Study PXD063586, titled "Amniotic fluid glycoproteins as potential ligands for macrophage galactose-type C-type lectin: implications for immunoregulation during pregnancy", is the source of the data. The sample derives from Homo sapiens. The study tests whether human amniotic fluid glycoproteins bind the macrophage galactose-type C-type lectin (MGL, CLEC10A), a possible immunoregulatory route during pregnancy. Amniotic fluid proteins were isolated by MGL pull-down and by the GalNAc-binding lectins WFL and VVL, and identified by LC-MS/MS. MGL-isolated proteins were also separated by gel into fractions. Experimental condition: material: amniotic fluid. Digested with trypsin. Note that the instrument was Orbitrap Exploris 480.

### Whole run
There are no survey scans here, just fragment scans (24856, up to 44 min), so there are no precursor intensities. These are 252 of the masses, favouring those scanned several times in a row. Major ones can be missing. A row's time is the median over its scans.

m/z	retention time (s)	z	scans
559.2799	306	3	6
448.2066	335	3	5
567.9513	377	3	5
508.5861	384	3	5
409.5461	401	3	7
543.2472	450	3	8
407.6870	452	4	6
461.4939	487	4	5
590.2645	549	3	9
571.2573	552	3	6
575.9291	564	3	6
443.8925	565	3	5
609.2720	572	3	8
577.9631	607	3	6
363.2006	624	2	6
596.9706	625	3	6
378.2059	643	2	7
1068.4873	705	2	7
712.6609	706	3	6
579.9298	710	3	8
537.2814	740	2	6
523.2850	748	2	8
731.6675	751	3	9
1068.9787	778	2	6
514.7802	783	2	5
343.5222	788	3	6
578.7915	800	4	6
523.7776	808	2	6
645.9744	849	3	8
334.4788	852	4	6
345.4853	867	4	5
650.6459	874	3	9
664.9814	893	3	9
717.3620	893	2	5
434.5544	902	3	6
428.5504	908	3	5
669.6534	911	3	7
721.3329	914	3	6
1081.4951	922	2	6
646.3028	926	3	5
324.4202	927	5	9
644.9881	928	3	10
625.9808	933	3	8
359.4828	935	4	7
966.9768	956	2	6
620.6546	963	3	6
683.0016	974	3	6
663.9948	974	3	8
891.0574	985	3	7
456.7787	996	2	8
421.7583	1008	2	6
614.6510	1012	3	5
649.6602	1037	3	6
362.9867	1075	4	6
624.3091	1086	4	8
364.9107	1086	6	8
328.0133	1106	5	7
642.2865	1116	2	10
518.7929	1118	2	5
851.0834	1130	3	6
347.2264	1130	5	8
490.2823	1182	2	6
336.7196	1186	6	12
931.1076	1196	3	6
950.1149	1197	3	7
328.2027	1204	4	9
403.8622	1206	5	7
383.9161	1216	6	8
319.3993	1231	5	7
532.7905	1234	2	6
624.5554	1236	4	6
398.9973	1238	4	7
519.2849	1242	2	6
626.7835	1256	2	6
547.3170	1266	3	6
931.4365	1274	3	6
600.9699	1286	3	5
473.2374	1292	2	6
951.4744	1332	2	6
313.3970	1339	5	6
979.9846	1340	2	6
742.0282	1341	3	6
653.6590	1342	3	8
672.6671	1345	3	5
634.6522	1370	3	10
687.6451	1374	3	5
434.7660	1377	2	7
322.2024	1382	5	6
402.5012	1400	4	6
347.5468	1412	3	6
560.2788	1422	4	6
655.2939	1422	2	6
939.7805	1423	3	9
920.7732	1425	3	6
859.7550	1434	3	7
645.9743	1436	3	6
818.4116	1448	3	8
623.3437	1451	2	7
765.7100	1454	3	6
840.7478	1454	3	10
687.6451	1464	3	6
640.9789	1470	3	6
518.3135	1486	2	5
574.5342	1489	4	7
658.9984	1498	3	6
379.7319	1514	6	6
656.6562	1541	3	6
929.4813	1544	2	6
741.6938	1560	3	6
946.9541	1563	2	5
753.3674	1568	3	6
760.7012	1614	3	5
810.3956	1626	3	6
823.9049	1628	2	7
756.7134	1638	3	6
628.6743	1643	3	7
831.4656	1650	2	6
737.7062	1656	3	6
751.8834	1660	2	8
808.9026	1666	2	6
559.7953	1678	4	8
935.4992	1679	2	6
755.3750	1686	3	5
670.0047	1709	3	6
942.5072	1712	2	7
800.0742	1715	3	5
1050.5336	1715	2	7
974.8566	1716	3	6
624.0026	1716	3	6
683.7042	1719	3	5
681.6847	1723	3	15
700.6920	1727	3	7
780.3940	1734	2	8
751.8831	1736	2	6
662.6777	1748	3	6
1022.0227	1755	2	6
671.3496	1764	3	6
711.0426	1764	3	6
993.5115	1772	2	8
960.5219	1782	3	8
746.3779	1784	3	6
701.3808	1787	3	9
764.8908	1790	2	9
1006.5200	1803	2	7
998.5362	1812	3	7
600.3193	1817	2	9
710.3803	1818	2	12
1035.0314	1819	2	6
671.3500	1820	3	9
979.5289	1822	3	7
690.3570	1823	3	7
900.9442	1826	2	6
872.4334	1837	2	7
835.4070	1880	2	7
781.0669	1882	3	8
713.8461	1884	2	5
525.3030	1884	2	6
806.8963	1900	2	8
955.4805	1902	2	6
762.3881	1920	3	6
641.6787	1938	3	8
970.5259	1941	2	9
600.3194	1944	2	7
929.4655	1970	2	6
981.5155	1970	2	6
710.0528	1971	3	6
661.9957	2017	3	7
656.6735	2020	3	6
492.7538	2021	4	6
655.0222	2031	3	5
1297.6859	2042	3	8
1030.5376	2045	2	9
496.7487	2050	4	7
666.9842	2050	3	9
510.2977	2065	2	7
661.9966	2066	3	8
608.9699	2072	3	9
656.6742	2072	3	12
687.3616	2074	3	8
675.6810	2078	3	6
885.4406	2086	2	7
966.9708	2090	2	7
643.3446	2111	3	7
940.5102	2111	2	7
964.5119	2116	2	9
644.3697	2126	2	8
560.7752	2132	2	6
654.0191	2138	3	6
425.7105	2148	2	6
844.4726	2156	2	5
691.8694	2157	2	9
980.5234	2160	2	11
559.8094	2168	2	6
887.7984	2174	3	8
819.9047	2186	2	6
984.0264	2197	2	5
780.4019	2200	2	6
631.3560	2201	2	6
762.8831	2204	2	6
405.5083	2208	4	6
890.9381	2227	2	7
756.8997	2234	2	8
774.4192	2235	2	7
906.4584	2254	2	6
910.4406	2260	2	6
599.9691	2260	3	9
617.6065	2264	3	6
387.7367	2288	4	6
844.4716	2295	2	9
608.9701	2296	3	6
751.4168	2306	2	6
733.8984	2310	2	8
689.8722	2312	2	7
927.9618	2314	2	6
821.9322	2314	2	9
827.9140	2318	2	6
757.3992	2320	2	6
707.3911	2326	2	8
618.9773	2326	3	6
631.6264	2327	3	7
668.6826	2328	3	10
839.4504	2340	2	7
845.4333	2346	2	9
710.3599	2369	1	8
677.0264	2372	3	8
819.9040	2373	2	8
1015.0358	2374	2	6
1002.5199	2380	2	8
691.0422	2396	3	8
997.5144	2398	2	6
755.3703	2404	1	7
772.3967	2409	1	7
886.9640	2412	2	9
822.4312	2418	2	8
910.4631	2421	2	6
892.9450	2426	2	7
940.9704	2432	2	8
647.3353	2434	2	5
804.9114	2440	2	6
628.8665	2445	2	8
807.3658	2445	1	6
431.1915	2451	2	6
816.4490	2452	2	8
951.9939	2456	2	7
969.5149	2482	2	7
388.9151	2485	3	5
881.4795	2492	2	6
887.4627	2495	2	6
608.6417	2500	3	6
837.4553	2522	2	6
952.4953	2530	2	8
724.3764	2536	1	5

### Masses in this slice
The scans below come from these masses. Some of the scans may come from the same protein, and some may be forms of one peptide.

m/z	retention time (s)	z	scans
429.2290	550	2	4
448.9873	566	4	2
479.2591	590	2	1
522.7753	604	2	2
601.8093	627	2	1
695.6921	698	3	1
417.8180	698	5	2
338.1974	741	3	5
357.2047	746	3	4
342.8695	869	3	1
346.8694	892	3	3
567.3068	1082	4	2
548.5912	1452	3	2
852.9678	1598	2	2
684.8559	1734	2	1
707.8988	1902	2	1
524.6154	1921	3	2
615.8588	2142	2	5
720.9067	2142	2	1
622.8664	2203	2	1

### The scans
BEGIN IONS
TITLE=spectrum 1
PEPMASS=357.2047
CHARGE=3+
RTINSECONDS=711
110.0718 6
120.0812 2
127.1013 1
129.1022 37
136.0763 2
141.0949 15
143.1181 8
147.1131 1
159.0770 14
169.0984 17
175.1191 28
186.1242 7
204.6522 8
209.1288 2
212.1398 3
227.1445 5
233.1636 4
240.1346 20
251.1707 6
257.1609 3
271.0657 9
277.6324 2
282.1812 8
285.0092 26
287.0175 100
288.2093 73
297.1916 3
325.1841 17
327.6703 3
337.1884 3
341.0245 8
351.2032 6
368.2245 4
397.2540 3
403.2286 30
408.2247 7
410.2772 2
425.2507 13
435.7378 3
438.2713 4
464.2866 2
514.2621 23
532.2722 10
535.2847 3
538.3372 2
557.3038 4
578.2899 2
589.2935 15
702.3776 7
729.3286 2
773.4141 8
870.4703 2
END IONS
Plausible peptides:
- AKPALE[Carbamidomethyl]DLR (prob. 45%)
Fragment ions: y1 = 175.1191, int. PAL = 282.1812, b3 = 297.1916, b6-H2O^2 = 325.1841, prec-H2O^3 = 351.2032, b4 = 368.2245, y3 = 403.2286, int. KPAL = 410.2772, y7^2 = 435.7378, b5-NH3 = 464.2866, y4 = 589.2935, y5 = 702.3776, y6 = 773.4141, y7 = 870.4703

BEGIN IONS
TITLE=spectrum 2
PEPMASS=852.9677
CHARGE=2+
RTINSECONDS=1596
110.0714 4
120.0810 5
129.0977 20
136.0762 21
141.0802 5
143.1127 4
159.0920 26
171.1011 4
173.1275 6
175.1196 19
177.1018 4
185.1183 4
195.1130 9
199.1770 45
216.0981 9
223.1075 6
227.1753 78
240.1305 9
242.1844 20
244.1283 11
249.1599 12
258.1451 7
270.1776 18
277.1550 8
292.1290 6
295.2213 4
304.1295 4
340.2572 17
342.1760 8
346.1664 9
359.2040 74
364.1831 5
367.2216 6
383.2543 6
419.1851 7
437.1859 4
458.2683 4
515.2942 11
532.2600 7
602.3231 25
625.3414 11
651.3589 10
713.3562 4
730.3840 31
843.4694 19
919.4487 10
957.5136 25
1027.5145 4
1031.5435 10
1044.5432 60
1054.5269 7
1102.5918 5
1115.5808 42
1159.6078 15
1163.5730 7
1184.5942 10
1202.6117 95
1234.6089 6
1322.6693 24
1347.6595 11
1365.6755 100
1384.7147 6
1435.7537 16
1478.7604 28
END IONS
Plausible peptides:
- LLIYSASNLQSGVPSR (prob. 99%)
Fragment ions: immonium Y = 136.0762, y1 = 175.1196, int. QS = 216.0981, b2 = 227.1753, int. SGV = 244.1283, int. IY-CO = 249.1599, int. IY = 277.1550, b3 = 340.2572, y3-NH3 = 342.1760, y3 = 359.2040, y4 = 458.2683, y5 = 515.2942, y6 = 602.3231, y7-NH3 = 713.3562, y7 = 730.3840, y8 = 843.4694, y9 = 957.5136, y10-NH3 = 1027.5145, y10 = 1044.5432, y11 = 1115.5808, y12-H2O = 1184.5942, y12 = 1202.6117, y13-H2O = 1347.6595, y13 = 1365.6755, y14 = 1478.7604

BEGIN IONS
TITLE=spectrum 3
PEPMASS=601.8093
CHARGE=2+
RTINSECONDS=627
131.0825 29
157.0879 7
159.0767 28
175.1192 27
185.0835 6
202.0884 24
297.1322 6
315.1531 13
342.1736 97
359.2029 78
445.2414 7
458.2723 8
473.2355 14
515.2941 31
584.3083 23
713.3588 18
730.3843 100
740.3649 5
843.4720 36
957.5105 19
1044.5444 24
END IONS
Relative to scan 2, the neutral mass is about 502.32 Da lighter. Shared peaks include that scan's y1, y3, y4, y5, y7, y8, y9 and y10.
Plausible peptides:
- SASNLQSGVPSR (prob. 99%)
Fragment ions: a2 = 131.0825, b2 = 159.0767, y1 = 175.1192, y3-NH3 = 342.1736, y3 = 359.2029, a5 = 445.2414, y4 = 458.2723, b5 = 473.2355, y5 = 515.2941, y7-NH3 = 713.3588, y7 = 730.3843, y8 = 843.4720, y9 = 957.5105, y10 = 1044.5444

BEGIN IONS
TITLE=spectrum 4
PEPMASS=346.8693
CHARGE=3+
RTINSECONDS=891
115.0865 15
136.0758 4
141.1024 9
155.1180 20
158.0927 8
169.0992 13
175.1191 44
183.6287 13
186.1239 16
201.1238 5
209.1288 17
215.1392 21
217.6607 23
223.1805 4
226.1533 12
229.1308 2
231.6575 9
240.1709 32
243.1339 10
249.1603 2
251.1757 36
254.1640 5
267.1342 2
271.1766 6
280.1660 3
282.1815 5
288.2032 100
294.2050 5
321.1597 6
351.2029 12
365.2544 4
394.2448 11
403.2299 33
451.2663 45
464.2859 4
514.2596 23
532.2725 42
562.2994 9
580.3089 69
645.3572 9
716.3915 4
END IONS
Plausible peptides:
- [Delta:H(2)C(2)]-AKPALEDLR (prob. 75%)
Fragment ions: y1-NH3 = 158.0927, y1 = 175.1191, b2-NH3 = 209.1288, int. LE-CO = 215.1392, b2 = 226.1533, int. LE = 243.1339, y2-NH3 = 271.1766, int. PAL = 282.1815, y2 = 288.2032, b4 = 394.2448, y3 = 403.2299, y4-H2O = 514.2596, y4 = 532.2725, y5 = 645.3572, y6 = 716.3915

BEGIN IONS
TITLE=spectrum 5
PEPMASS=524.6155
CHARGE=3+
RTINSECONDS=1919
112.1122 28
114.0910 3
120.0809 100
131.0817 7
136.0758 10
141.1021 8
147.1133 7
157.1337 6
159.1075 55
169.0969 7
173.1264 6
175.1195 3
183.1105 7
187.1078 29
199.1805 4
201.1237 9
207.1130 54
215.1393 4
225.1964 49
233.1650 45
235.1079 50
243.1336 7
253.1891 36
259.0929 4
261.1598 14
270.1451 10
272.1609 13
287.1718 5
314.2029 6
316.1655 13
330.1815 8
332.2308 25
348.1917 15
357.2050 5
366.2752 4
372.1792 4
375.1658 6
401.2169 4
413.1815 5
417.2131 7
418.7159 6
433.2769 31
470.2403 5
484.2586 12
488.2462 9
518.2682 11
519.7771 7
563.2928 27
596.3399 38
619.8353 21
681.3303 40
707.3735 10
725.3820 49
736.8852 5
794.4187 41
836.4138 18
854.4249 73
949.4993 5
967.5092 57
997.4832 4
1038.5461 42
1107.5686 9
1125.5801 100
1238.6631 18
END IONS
Plausible peptides:
- VSFLSALEEYTK[Carbamidomethyl]K (prob. 85%)
- VSFLSALEEYTKK[Carbamidomethyl] (prob. 5%)
Fragment ions for the first candidate: immonium F = 120.0809, immonium Y = 136.0758, y1 = 147.1133, b2-H2O = 169.0969, b2 = 187.1078, int. LS = 201.1237, int. SF-CO = 207.1130, int. LE-CO = 215.1393, int. FL-CO = 233.1650, int. SF = 235.1079, int. LE = 243.1336, int. EE = 259.0929, int. FL = 261.1598, int. LSA = 272.1609, int. TK[Carbamidomethyl] = 287.1718, b3-H2O = 316.1655, int. SFL-H2O = 330.1815, y2 = 332.2308, int. SFL = 348.1917, int. LEE = 372.1792, y6-H2O^2 = 418.7159, y3 = 433.2769, y7^2 = 484.2586, y8^2 = 519.7771, y9^2 = 563.2928, y4 = 596.3399, y10^2 = 619.8353, y5-H2O = 707.3735, y5 = 725.3820, y12^2 = 736.8852, y6-H2O = 836.4138, y6 = 854.4249, y7-H2O = 949.4993, y7 = 967.5092, y8 = 1038.5461, y9-H2O = 1107.5686, y9 = 1125.5801, y10 = 1238.6631

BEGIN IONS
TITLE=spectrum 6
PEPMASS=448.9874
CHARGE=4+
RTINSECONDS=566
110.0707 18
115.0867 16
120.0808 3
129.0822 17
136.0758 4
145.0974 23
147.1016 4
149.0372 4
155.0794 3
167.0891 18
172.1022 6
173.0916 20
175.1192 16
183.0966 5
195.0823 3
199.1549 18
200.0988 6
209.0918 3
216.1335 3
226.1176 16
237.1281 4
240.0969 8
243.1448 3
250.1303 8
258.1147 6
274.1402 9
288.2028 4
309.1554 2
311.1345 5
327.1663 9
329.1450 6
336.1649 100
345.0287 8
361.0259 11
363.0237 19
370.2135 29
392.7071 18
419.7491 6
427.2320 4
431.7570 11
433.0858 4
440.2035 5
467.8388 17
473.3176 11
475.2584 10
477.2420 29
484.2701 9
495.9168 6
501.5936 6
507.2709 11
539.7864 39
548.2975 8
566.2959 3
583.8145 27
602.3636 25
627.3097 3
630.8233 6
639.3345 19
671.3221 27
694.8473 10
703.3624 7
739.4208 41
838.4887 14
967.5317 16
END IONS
Plausible peptides:
- TATPQQAQEVHEK[Carbamidomethyl]LR (prob. 90%)
Fragment ions: immonium H = 110.0707, a2 = 145.0974, b2-H2O = 155.0794, b2 = 173.0916, y1 = 175.1192, int. PQ = 226.1176, b3 = 274.1402, y2 = 288.2028, int. TPQ-H2O = 309.1554, int. AQE-H2O = 311.1345, int. TPQ = 327.1663, int. AQE = 329.1450, y5^2 = 370.2135, y6^2 = 419.7491, y3 = 473.3176, y7^2 = 484.2701, y12^3 = 507.2709, y8-NH3^2 = 539.7864, y8^2 = 548.2975, y9^2 = 583.8145, y4 = 602.3636, b6 = 627.3097, y10-NH3^2 = 639.3345, y11-NH3^2 = 703.3624, y5 = 739.4208, y6 = 838.4887, y7 = 967.5317

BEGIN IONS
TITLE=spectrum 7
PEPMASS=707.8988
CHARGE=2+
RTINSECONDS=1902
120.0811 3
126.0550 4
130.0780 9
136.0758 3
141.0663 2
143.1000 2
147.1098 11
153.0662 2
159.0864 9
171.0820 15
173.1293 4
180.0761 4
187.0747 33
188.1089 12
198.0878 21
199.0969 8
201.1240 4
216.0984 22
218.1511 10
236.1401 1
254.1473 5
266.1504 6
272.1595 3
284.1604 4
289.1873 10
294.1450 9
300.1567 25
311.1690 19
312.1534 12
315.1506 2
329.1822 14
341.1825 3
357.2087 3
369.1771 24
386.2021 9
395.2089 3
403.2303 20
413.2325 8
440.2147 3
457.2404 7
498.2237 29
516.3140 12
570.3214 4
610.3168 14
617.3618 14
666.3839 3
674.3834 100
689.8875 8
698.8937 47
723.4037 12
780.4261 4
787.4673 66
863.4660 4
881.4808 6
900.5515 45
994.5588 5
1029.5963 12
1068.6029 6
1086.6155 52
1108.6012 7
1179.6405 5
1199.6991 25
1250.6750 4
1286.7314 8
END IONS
Plausible peptides:
- QSLGELIGTLNAAK (prob. 99%)
Fragment ions: b2-H2O = 198.0878, y2-NH3 = 201.1240, b2 = 216.0984, y2 = 218.1511, y3-NH3 = 272.1595, y3 = 289.1873, int. LGE = 300.1567, b3-H2O = 311.1690, b3-NH3 = 312.1534, b3 = 329.1822, b4-NH3 = 369.1771, b4 = 386.2021, y4 = 403.2303, b5-NH3 = 498.2237, y5 = 516.3140, b6-H2O = 610.3168, y6 = 617.3618, y7 = 674.3834, prec-H2O^2 = 698.8937, b7-H2O = 723.4037, b8-H2O = 780.4261, y8 = 787.4673, b9-H2O = 881.4808, y9 = 900.5515, b10-H2O = 994.5588, y10 = 1029.5963, y11-H2O = 1068.6029, y11 = 1086.6155, b11-H2O = 1108.6012, b12-H2O = 1179.6405, y12 = 1199.6991, b13-H2O = 1250.6750, y13 = 1286.7314

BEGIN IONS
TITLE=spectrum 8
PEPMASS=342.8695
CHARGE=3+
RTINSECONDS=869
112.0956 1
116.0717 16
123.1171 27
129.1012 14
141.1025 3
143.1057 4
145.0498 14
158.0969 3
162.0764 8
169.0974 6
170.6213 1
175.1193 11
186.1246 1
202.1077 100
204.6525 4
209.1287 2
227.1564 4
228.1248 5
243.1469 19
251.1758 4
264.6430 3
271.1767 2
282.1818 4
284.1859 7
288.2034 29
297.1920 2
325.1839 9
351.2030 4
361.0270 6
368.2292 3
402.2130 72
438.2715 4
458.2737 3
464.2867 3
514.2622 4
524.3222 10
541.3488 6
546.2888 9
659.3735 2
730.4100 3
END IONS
Plausible peptides: no peptide assigned

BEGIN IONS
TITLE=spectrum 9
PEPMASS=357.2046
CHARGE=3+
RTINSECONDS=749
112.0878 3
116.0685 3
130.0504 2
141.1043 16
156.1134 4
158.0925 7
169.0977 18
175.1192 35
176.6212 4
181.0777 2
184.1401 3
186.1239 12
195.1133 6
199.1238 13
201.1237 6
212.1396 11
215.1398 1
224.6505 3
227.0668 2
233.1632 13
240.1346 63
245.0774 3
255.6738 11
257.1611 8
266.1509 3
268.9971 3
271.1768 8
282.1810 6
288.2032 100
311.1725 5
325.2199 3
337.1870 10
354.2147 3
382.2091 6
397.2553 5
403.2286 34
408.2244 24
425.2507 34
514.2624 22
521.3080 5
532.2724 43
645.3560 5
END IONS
Plausible peptides:
- [Carbamidomethyl]-AKPALEDLR (prob. 50%)
- AK[Carbamidomethyl]PALEDLR (prob. 20%)
Fragment ions for the first candidate: immonium R-NH3 = 112.0878, y1-NH3 = 158.0925, b3-NH3^2 = 169.0977, y1 = 175.1192, int. ED-H2O = 227.0668, b2-NH3 = 240.1346, int. ED = 245.0774, b2 = 257.1611, y2-NH3 = 271.1768, int. PAL = 282.1810, y2 = 288.2032, b3-NH3 = 337.1870, b3 = 354.2147, a4 = 397.2553, y3 = 403.2286, b4-NH3 = 408.2244, b4 = 425.2507, y4-H2O = 514.2624, b5-NH3 = 521.3080, y4 = 532.2724, y5 = 645.3560

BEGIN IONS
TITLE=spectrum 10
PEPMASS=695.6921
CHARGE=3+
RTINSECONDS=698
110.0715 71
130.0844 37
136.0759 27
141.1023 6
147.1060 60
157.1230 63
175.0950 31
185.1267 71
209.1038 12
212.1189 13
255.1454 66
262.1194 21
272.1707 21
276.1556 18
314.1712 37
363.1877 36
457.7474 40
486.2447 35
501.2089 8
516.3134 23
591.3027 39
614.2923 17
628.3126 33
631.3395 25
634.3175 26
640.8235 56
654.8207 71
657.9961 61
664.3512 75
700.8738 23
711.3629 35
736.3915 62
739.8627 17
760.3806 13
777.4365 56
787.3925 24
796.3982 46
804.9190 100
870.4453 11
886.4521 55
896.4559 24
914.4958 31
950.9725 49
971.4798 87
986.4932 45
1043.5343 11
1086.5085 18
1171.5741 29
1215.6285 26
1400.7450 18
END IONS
Plausible peptides:
- LAEYHAK[Carbamidomethyl]ATEHLSTLSEK (prob. 90%)
Fragment ions: immonium H = 110.0715, y1-NH3 = 130.0844, immonium Y = 136.0759, b2 = 185.1267, int. HA = 209.1038, y2 = 276.1556, b3 = 314.1712, y3 = 363.1877, y8^2 = 457.7474, int. AEYH = 501.2089, y15^3 = 591.3027, b5 = 614.2923, y16^3 = 634.3175, b11^2 = 654.8207, y17^3 = 657.9961, y6 = 664.3512, y12^2 = 700.8738, b12^2 = 711.3629, y13^2 = 736.3915, y7 = 777.4365, b14-H2O^2 = 796.3982, y14^2 = 804.9190, b7 = 870.4453, y15^2 = 886.4521, b16-H2O^2 = 896.4559, y8 = 914.4958, y16^2 = 950.9725, y17^2 = 986.4932, y9 = 1043.5343, b10 = 1171.5741, y11 = 1215.6285, y12 = 1400.7450

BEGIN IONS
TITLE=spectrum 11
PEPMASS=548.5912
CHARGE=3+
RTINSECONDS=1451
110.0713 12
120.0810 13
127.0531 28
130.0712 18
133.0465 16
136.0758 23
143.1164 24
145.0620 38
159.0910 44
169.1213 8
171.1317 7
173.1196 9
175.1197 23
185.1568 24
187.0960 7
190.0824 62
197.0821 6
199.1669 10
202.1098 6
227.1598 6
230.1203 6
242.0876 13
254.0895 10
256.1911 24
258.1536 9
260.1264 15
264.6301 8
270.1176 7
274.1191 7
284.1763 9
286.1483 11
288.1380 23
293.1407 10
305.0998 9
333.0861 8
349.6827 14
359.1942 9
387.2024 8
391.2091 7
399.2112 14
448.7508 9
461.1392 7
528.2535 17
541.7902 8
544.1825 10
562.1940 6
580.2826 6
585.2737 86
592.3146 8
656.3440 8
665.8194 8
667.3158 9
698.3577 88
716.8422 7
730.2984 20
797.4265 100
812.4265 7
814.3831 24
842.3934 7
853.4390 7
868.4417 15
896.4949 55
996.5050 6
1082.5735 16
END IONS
Plausible peptides:
- [Carbamidomethyl]-DC[Carbamidomethyl]GATWVVLGHSER (prob. 60%)
- D[Carbamidomethyl]C[Carbamidomethyl]GATWVVLGHSER (prob. 15%)
Fragment ions for the first candidate: immonium H = 110.0713, a1 = 145.0620, immonium W = 159.0910, y1 = 175.1197, y3-H2O^2 = 187.0960, y4^2 = 264.6301, y2-H2O = 286.1483, y5^2 = 293.1407, b2 = 333.0861, y6^2 = 349.6827, int. TWV = 387.2024, y8^2 = 448.7508, y4 = 528.2535, y9^2 = 541.7902, b5-H2O = 544.1825, b5 = 562.1940, y5 = 585.2737, y10^2 = 592.3146, y12^2 = 656.3440, y6 = 698.3577, y7 = 797.4265, y8 = 896.4949, y9 = 1082.5735

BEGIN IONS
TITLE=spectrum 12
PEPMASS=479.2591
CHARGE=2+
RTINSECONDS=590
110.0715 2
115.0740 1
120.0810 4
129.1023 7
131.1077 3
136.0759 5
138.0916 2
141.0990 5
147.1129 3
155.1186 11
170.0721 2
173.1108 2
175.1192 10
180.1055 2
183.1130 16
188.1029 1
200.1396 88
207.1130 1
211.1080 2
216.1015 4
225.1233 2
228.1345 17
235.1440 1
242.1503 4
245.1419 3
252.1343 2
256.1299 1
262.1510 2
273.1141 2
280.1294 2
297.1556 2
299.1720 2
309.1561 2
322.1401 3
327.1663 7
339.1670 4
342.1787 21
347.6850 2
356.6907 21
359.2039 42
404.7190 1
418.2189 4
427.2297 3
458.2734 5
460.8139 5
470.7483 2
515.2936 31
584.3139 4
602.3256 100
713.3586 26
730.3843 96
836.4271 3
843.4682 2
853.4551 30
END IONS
Compared with scan 3, this peptide measures about 245.10 Da lighter. Shared peaks include scan 3's y1, y3, y4, y5, y7 and y8. Moved by the same mass: scan 3's b5 to 228.1345 (b2 here).
Plausible peptides:
- NLQSGVPSR (prob. 99%)
Fragment ions: y1 = 175.1192, a2 = 200.1396, b2-NH3 = 211.1080, b2 = 228.1345, int. LQ = 242.1503, y2 = 262.1510, b3-NH3 = 339.1670, y3-NH3 = 342.1787, y7-H2O^2 = 356.6907, y3 = 359.2039, y4 = 458.2734, prec-NH3^2 = 470.7483, y5 = 515.2936, y6-H2O = 584.3139, y6 = 602.3256, y7-NH3 = 713.3586, y7 = 730.3843, y8 = 843.4682

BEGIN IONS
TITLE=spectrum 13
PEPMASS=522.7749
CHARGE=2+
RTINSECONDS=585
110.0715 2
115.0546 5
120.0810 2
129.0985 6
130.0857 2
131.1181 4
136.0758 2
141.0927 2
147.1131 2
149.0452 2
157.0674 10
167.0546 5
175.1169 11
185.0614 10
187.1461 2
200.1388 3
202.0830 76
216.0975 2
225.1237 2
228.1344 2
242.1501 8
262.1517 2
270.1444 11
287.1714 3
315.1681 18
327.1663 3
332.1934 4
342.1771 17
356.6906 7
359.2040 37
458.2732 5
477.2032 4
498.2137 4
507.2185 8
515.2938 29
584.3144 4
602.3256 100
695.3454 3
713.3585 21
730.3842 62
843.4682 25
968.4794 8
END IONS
Compared with scan 12, the neutral mass is about 87.03 Da heavier. Recurring here: that scan's y1, y2, y3, y4, y5, y6, y7 and y8. Shifted by that mass: that scan's b2 to 315.1681 (b3 here).
Plausible peptides:
- SNLQSGVPSR (prob. 99%)
Fragment ions: y1 = 175.1169, int. NL-CO = 200.1388, b2 = 202.0830, int. QS = 216.0975, int. NL = 228.1344, int. LQ = 242.1501, y2 = 262.1517, a3 = 287.1714, b3 = 315.1681, y3-NH3 = 342.1771, y7-H2O^2 = 356.6906, y3 = 359.2040, y4 = 458.2732, y5 = 515.2938, y6-H2O = 584.3144, y6 = 602.3256, y7-NH3 = 713.3585, y7 = 730.3842, y8 = 843.4682

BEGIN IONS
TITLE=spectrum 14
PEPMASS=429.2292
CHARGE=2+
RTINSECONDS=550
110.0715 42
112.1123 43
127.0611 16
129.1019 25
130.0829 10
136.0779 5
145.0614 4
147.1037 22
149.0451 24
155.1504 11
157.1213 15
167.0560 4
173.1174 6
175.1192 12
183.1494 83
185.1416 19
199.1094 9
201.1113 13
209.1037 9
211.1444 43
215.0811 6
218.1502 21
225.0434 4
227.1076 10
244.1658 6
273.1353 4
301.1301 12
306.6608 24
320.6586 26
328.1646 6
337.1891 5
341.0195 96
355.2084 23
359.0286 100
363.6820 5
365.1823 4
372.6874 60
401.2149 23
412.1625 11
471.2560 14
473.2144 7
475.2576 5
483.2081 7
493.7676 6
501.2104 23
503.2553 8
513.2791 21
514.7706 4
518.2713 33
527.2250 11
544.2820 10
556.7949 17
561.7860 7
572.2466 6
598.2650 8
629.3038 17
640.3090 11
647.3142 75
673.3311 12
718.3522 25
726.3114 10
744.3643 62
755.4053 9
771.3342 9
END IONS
Plausible peptides: no peptide assigned

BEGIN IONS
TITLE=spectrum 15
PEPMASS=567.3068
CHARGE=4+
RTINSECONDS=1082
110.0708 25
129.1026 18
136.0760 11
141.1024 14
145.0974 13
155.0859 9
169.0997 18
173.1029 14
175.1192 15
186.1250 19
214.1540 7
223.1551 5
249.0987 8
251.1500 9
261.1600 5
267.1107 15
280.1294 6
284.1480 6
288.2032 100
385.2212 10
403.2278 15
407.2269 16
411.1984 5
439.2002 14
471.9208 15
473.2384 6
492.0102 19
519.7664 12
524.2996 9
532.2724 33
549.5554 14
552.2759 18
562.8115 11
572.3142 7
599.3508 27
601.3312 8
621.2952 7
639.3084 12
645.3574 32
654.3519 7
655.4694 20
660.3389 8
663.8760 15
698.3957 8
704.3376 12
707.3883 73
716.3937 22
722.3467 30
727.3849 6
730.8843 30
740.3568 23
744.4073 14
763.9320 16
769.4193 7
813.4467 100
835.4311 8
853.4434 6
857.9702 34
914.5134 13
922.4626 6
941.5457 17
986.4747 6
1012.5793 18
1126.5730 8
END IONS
Plausible peptides:
- ATEHLSTLSEK[Carbamidomethyl]AKPALEDLR (prob. 85%)
Fragment ions: immonium H = 110.0708, a2 = 145.0974, y1 = 175.1192, int. HL-CO = 223.1551, int. EH-H2O = 249.0987, int. HL = 251.1500, int. EH = 267.1107, y2 = 288.2032, y3-H2O = 385.2212, y3 = 403.2278, y7^2 = 407.2269, int. SEK[Carbamidomethyl]A = 473.2384, y4 = 532.2724, b5 = 552.2759, y15^3 = 572.3142, y10^2 = 599.3508, b6-H2O = 621.2952, b6 = 639.3084, y5 = 645.3574, b18^3 = 660.3389, y11^2 = 663.8760, y12^2 = 707.3883, y6 = 716.3937, b7-H2O = 722.3467, b13^2 = 727.3849, b7 = 740.3568, y13^2 = 763.9320, y7 = 813.4467, b8-H2O = 835.4311, b8 = 853.4434, y15^2 = 857.9702, y16^2 = 914.5134, b9-H2O = 922.4626, y8 = 941.5457, y9 = 1012.5793

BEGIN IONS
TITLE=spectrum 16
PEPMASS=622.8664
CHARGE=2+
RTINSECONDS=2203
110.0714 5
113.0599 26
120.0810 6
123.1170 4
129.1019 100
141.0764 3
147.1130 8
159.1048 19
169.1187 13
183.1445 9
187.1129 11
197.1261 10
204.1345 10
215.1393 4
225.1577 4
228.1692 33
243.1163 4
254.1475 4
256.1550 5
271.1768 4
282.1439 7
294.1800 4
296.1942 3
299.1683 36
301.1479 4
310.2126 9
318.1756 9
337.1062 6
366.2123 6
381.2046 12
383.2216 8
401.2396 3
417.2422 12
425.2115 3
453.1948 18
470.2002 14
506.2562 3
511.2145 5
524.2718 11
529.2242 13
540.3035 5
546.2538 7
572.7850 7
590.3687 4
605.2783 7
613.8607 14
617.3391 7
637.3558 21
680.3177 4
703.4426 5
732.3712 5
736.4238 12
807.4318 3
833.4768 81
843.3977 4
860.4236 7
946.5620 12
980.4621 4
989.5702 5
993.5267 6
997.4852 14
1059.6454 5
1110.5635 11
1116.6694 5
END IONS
Plausible peptides:
- QGLLPVLE[Methyl]SFK (prob. 90%)
Fragment ions: immonium F = 120.0810, y1-H2O = 129.1019, y1 = 147.1130, a3 = 271.1768, b3-NH3 = 282.1439, y2 = 294.1800, b3 = 299.1683, int. LPV = 310.2126, y7^2 = 417.2422, y4-H2O = 506.2562, y4 = 524.2718, int. PVLE[Methyl]S = 540.3035, b6-H2O = 590.3687, prec-H2O^2 = 613.8607, y5 = 637.3558, y6 = 736.4238, y7 = 833.4768, y8 = 946.5620, y9 = 1059.6454, y10 = 1116.6694

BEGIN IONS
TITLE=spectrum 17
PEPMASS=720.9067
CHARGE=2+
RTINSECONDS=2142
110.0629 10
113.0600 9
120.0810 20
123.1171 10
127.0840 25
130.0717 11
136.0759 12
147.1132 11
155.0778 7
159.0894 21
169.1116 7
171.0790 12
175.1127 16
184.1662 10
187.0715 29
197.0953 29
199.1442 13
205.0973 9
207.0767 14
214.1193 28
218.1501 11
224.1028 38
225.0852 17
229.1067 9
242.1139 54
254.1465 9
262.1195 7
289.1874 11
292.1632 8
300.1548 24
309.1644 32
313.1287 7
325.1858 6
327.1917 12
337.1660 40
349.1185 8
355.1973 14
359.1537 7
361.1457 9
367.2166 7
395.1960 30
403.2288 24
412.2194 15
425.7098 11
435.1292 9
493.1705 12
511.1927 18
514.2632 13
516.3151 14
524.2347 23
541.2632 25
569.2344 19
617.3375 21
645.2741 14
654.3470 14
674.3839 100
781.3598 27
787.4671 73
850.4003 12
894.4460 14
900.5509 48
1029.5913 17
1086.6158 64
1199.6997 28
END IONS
Relative to scan 7, this peptide measures about 26.02 Da heavier. Recurring here: scan 7's y4, y5, y7, y8, y9, y10, y11 and y12. Moved by the same mass: scan 7's b2 to 242.1139, b3 to 355.1973, b4 to 412.2194.
Plausible peptides:
- [Delta:H(2)C(2)]-QSLGELIGTLNAAK (prob. 90%)
Fragment ions: y1 = 147.1132, int. GE = 187.0715, a2 = 214.1193, y2 = 218.1501, b2-H2O = 224.1028, b2-NH3 = 225.0852, b2 = 242.1139, y3 = 289.1874, int. LGE = 300.1548, b3 = 355.1973, b4-NH3 = 395.1960, y4 = 403.2288, b4 = 412.2194, y5 = 516.3151, b5-NH3 = 524.2347, b5 = 541.2632, b6 = 654.3470, y7 = 674.3839, y8 = 787.4671, y9 = 900.5509, y10 = 1029.5913, y11 = 1086.6158, y12 = 1199.6997

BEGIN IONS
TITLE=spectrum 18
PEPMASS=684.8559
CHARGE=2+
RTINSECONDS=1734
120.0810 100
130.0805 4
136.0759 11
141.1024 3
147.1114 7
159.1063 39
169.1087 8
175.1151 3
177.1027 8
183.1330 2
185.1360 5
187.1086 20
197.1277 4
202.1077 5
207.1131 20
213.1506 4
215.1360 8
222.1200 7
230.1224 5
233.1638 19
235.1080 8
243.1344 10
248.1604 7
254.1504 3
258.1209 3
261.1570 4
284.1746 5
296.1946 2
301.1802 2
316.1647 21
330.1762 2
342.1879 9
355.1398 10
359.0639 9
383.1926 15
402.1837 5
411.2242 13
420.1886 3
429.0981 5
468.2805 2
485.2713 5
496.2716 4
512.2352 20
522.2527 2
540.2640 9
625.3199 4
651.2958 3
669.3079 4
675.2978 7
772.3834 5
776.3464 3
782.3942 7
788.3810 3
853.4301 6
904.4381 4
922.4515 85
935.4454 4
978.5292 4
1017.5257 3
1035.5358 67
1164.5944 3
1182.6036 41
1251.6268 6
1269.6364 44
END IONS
Compared with scan 5, this peptide measures about 203.13 Da lighter. Recurring here: scan 5's b2 and y1. Shifted by that mass: scan 5's y9 to 922.4515 (y8 here), y10 to 1035.5358 (y9 here).
Plausible peptides:
- VSFLS[Dehydrated]ALEEYTK (prob. 90%)
Fragment ions: immonium F = 120.0810, immonium Y = 136.0759, y1 = 147.1114, b2 = 187.1086, int. SF-CO = 207.1131, int. SF = 235.1080, int. LE = 243.1344, y2 = 248.1604, int. LS[Dehydrated]A = 254.1504, b3-H2O = 316.1647, int. S[Dehydrated]ALE = 383.1926, y3 = 411.2242, y4-H2O = 522.2527, y4 = 540.2640, y5-H2O = 651.2958, y5 = 669.3079, y6 = 782.3942, y7 = 853.4301, y8-H2O = 904.4381, y8 = 922.4515, y9-H2O = 1017.5257, y9 = 1035.5358, y10-H2O = 1164.5944, y10 = 1182.6036, y11-H2O = 1251.6268, y11 = 1269.6364

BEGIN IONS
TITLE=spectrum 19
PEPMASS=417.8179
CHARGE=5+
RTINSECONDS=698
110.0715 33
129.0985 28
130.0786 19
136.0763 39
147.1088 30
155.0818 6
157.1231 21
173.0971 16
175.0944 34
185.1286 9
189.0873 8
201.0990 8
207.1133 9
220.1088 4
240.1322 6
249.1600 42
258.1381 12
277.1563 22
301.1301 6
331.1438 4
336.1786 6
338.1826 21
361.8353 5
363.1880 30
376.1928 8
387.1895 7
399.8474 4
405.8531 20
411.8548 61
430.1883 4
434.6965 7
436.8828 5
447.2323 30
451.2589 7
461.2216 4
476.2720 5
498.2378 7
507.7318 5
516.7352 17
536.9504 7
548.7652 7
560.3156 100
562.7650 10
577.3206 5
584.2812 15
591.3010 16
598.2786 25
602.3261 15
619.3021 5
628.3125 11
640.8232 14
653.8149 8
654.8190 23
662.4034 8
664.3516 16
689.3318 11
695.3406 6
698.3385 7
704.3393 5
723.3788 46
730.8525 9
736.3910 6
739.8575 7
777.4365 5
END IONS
Plausible peptides:
- LAEYHAKATEH[Carbamidomethyl]LSTLSEK (prob. 30%)
- LAEYHAK[Carbamidomethyl]ATEHLSTLSEK (prob. 30%)
- LAEYHAKATE[Carbamidomethyl]HLSTLSEK (prob. 10%)
Fragment ions for the first candidate: immonium H = 110.0715, immonium Y = 136.0763, b2 = 185.1286, y3 = 363.1880, b11^3 = 436.8828, y4 = 476.2720, y14^3 = 536.9504, y5 = 577.3206, y15^3 = 591.3010, y11-NH3^2 = 628.3125, b11^2 = 654.8190, y6 = 664.3516, y13^2 = 736.3910, y7 = 777.4365

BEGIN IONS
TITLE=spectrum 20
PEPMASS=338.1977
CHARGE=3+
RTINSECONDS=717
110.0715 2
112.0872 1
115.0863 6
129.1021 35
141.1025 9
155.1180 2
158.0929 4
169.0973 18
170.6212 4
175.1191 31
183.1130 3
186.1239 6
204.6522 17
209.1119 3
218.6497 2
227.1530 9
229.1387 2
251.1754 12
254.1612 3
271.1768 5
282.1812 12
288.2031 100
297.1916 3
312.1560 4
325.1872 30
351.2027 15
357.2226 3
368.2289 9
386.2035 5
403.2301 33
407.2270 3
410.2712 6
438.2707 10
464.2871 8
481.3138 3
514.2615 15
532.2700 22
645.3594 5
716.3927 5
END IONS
Compared with scan 15, this peptide measures about 1253.63 Da lighter. Shared peaks include that scan's y1, y2, y3, y4, y5, y6 and y7^2.
Plausible peptides:
- AKPALEDLR (prob. 98%)
Fragment ions: immonium R-NH3 = 112.0872, int. PA-CO = 141.1025, y1-NH3 = 158.0929, int. PA = 169.0973, y1 = 175.1191, b2-NH3 = 183.1130, y2-NH3 = 271.1768, int. PAL = 282.1812, y2 = 288.2031, b3 = 297.1916, b4-NH3 = 351.2027, b4 = 368.2289, y3-NH3 = 386.2035, y3 = 403.2301, y7^2 = 407.2270, b5-NH3 = 464.2871, b5 = 481.3138, y4-H2O = 514.2615, y4 = 532.2700, y5 = 645.3594, y6 = 716.3927

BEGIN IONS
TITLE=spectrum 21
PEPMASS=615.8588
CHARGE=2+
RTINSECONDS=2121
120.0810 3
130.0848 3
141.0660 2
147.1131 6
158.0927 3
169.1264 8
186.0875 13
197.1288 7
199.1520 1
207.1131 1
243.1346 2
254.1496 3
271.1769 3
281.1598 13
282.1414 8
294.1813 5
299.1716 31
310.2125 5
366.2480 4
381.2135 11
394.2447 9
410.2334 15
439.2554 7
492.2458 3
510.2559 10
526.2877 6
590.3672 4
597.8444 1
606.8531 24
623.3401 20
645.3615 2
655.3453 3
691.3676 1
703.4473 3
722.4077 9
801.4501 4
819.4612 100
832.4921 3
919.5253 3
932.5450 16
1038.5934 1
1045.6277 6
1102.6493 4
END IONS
Compared with scan 16, the neutral mass is about 14.02 Da lighter. Shared peaks include scan 16's b3, y1 and y2. Shifted by that mass, divided by the ion's charge: that scan's y4 to 510.2559, y5 to 623.3401, y6 to 722.4077, y7 to 819.4612, y7^2 to 410.2334.
Plausible peptides:
- QGLLPVLESFK (prob. 99%)
Fragment ions: immonium F = 120.0810, y1-NH3 = 130.0848, y1 = 147.1131, a2 = 158.0927, b2 = 186.0875, int. PV = 197.1288, int. LE = 243.1346, a3 = 271.1769, b3-H2O = 281.1598, b3-NH3 = 282.1414, y2 = 294.1813, b3 = 299.1716, int. LPV = 310.2125, y3 = 381.2135, b4-H2O = 394.2447, y7^2 = 410.2334, int. PVLE = 439.2554, y4-H2O = 492.2458, y4 = 510.2559, int. PVLES = 526.2877, b6-H2O = 590.3672, prec-H2O^2 = 606.8531, y5 = 623.3401, b7-H2O = 703.4473, y6 = 722.4077, y7-H2O = 801.4501, y7 = 819.4612, b8-H2O = 832.4921, b9-H2O = 919.5253, y8 = 932.5450, y9 = 1045.6277, y10 = 1102.6493

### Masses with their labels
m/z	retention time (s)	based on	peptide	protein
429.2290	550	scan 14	unknown	-
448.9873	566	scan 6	TATPQQAQEVHEK[Carbamidomethyl]LR	TPI1
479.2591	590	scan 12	NLQSGVPSR	IGKV1-37
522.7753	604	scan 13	SNLQSGVPSR	IGKV1-37
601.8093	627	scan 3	SASNLQSGVPSR	IGKV1-37
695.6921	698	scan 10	LAEYHAK[Carbamidomethyl]ATEHLSTLSEK	APOA1
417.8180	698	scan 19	LAEYHAKATEH[Carbamidomethyl]LSTLSEK (only a guess)	APOA1, if the peptide is right
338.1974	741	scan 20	AKPALEDLR	APOA1
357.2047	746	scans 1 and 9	[Carbamidomethyl]-AKPALEDLR (uncertain)	APOA1, if the peptide is right
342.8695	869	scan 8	unknown	-
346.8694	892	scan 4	[Delta:H(2)C(2)]-AKPALEDLR (uncertain)	APOA1, if the peptide is right
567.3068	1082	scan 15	ATEHLSTLSEK[Carbamidomethyl]AKPALEDLR	APOA1
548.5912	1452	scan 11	[Carbamidomethyl]-DC[Carbamidomethyl]GATWVVLGHSER (uncertain)	TPI1, if the peptide is right
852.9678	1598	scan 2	LLIYSASNLQSGVPSR	IGKV1-37
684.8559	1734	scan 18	VSFLS[Dehydrated]ALEEYTK	APOA1
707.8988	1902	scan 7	QSLGELIGTLNAAK	TPI1
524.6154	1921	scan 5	VSFLSALEEYTK[Carbamidomethyl]K (site uncertain)	APOA1
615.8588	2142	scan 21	QGLLPVLESFK	APOA1
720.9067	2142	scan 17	[Delta:H(2)C(2)]-QSLGELIGTLNAAK	TPI1
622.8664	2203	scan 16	QGLLPVLE[Methyl]SFK	APOA1

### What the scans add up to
- Scans 2, 3, 12 and 13: 4 peptides of Probable non-functional immunoglobulinn kappa variable 1-37 (IGKV1-37, A0A075B6S9). These scans cover residues 68-83 of its 117 residues.
- Scans 5, 10, 15, 16, 18, 20 and 21: 6 peptides of Apolipoprotein A-I (APOA1, P02647). These scans cover residues 213-263 of its 267 residues. Scans 1, 4, 9 and 19 may belong here too.
- Scans 6, 7 and 17: 2 peptides of Triosephosphate isomerase (TPI1, P60174). These scans cover residues 20-33 and 176-190 of its 249 residues. Scan 11 may belong here too.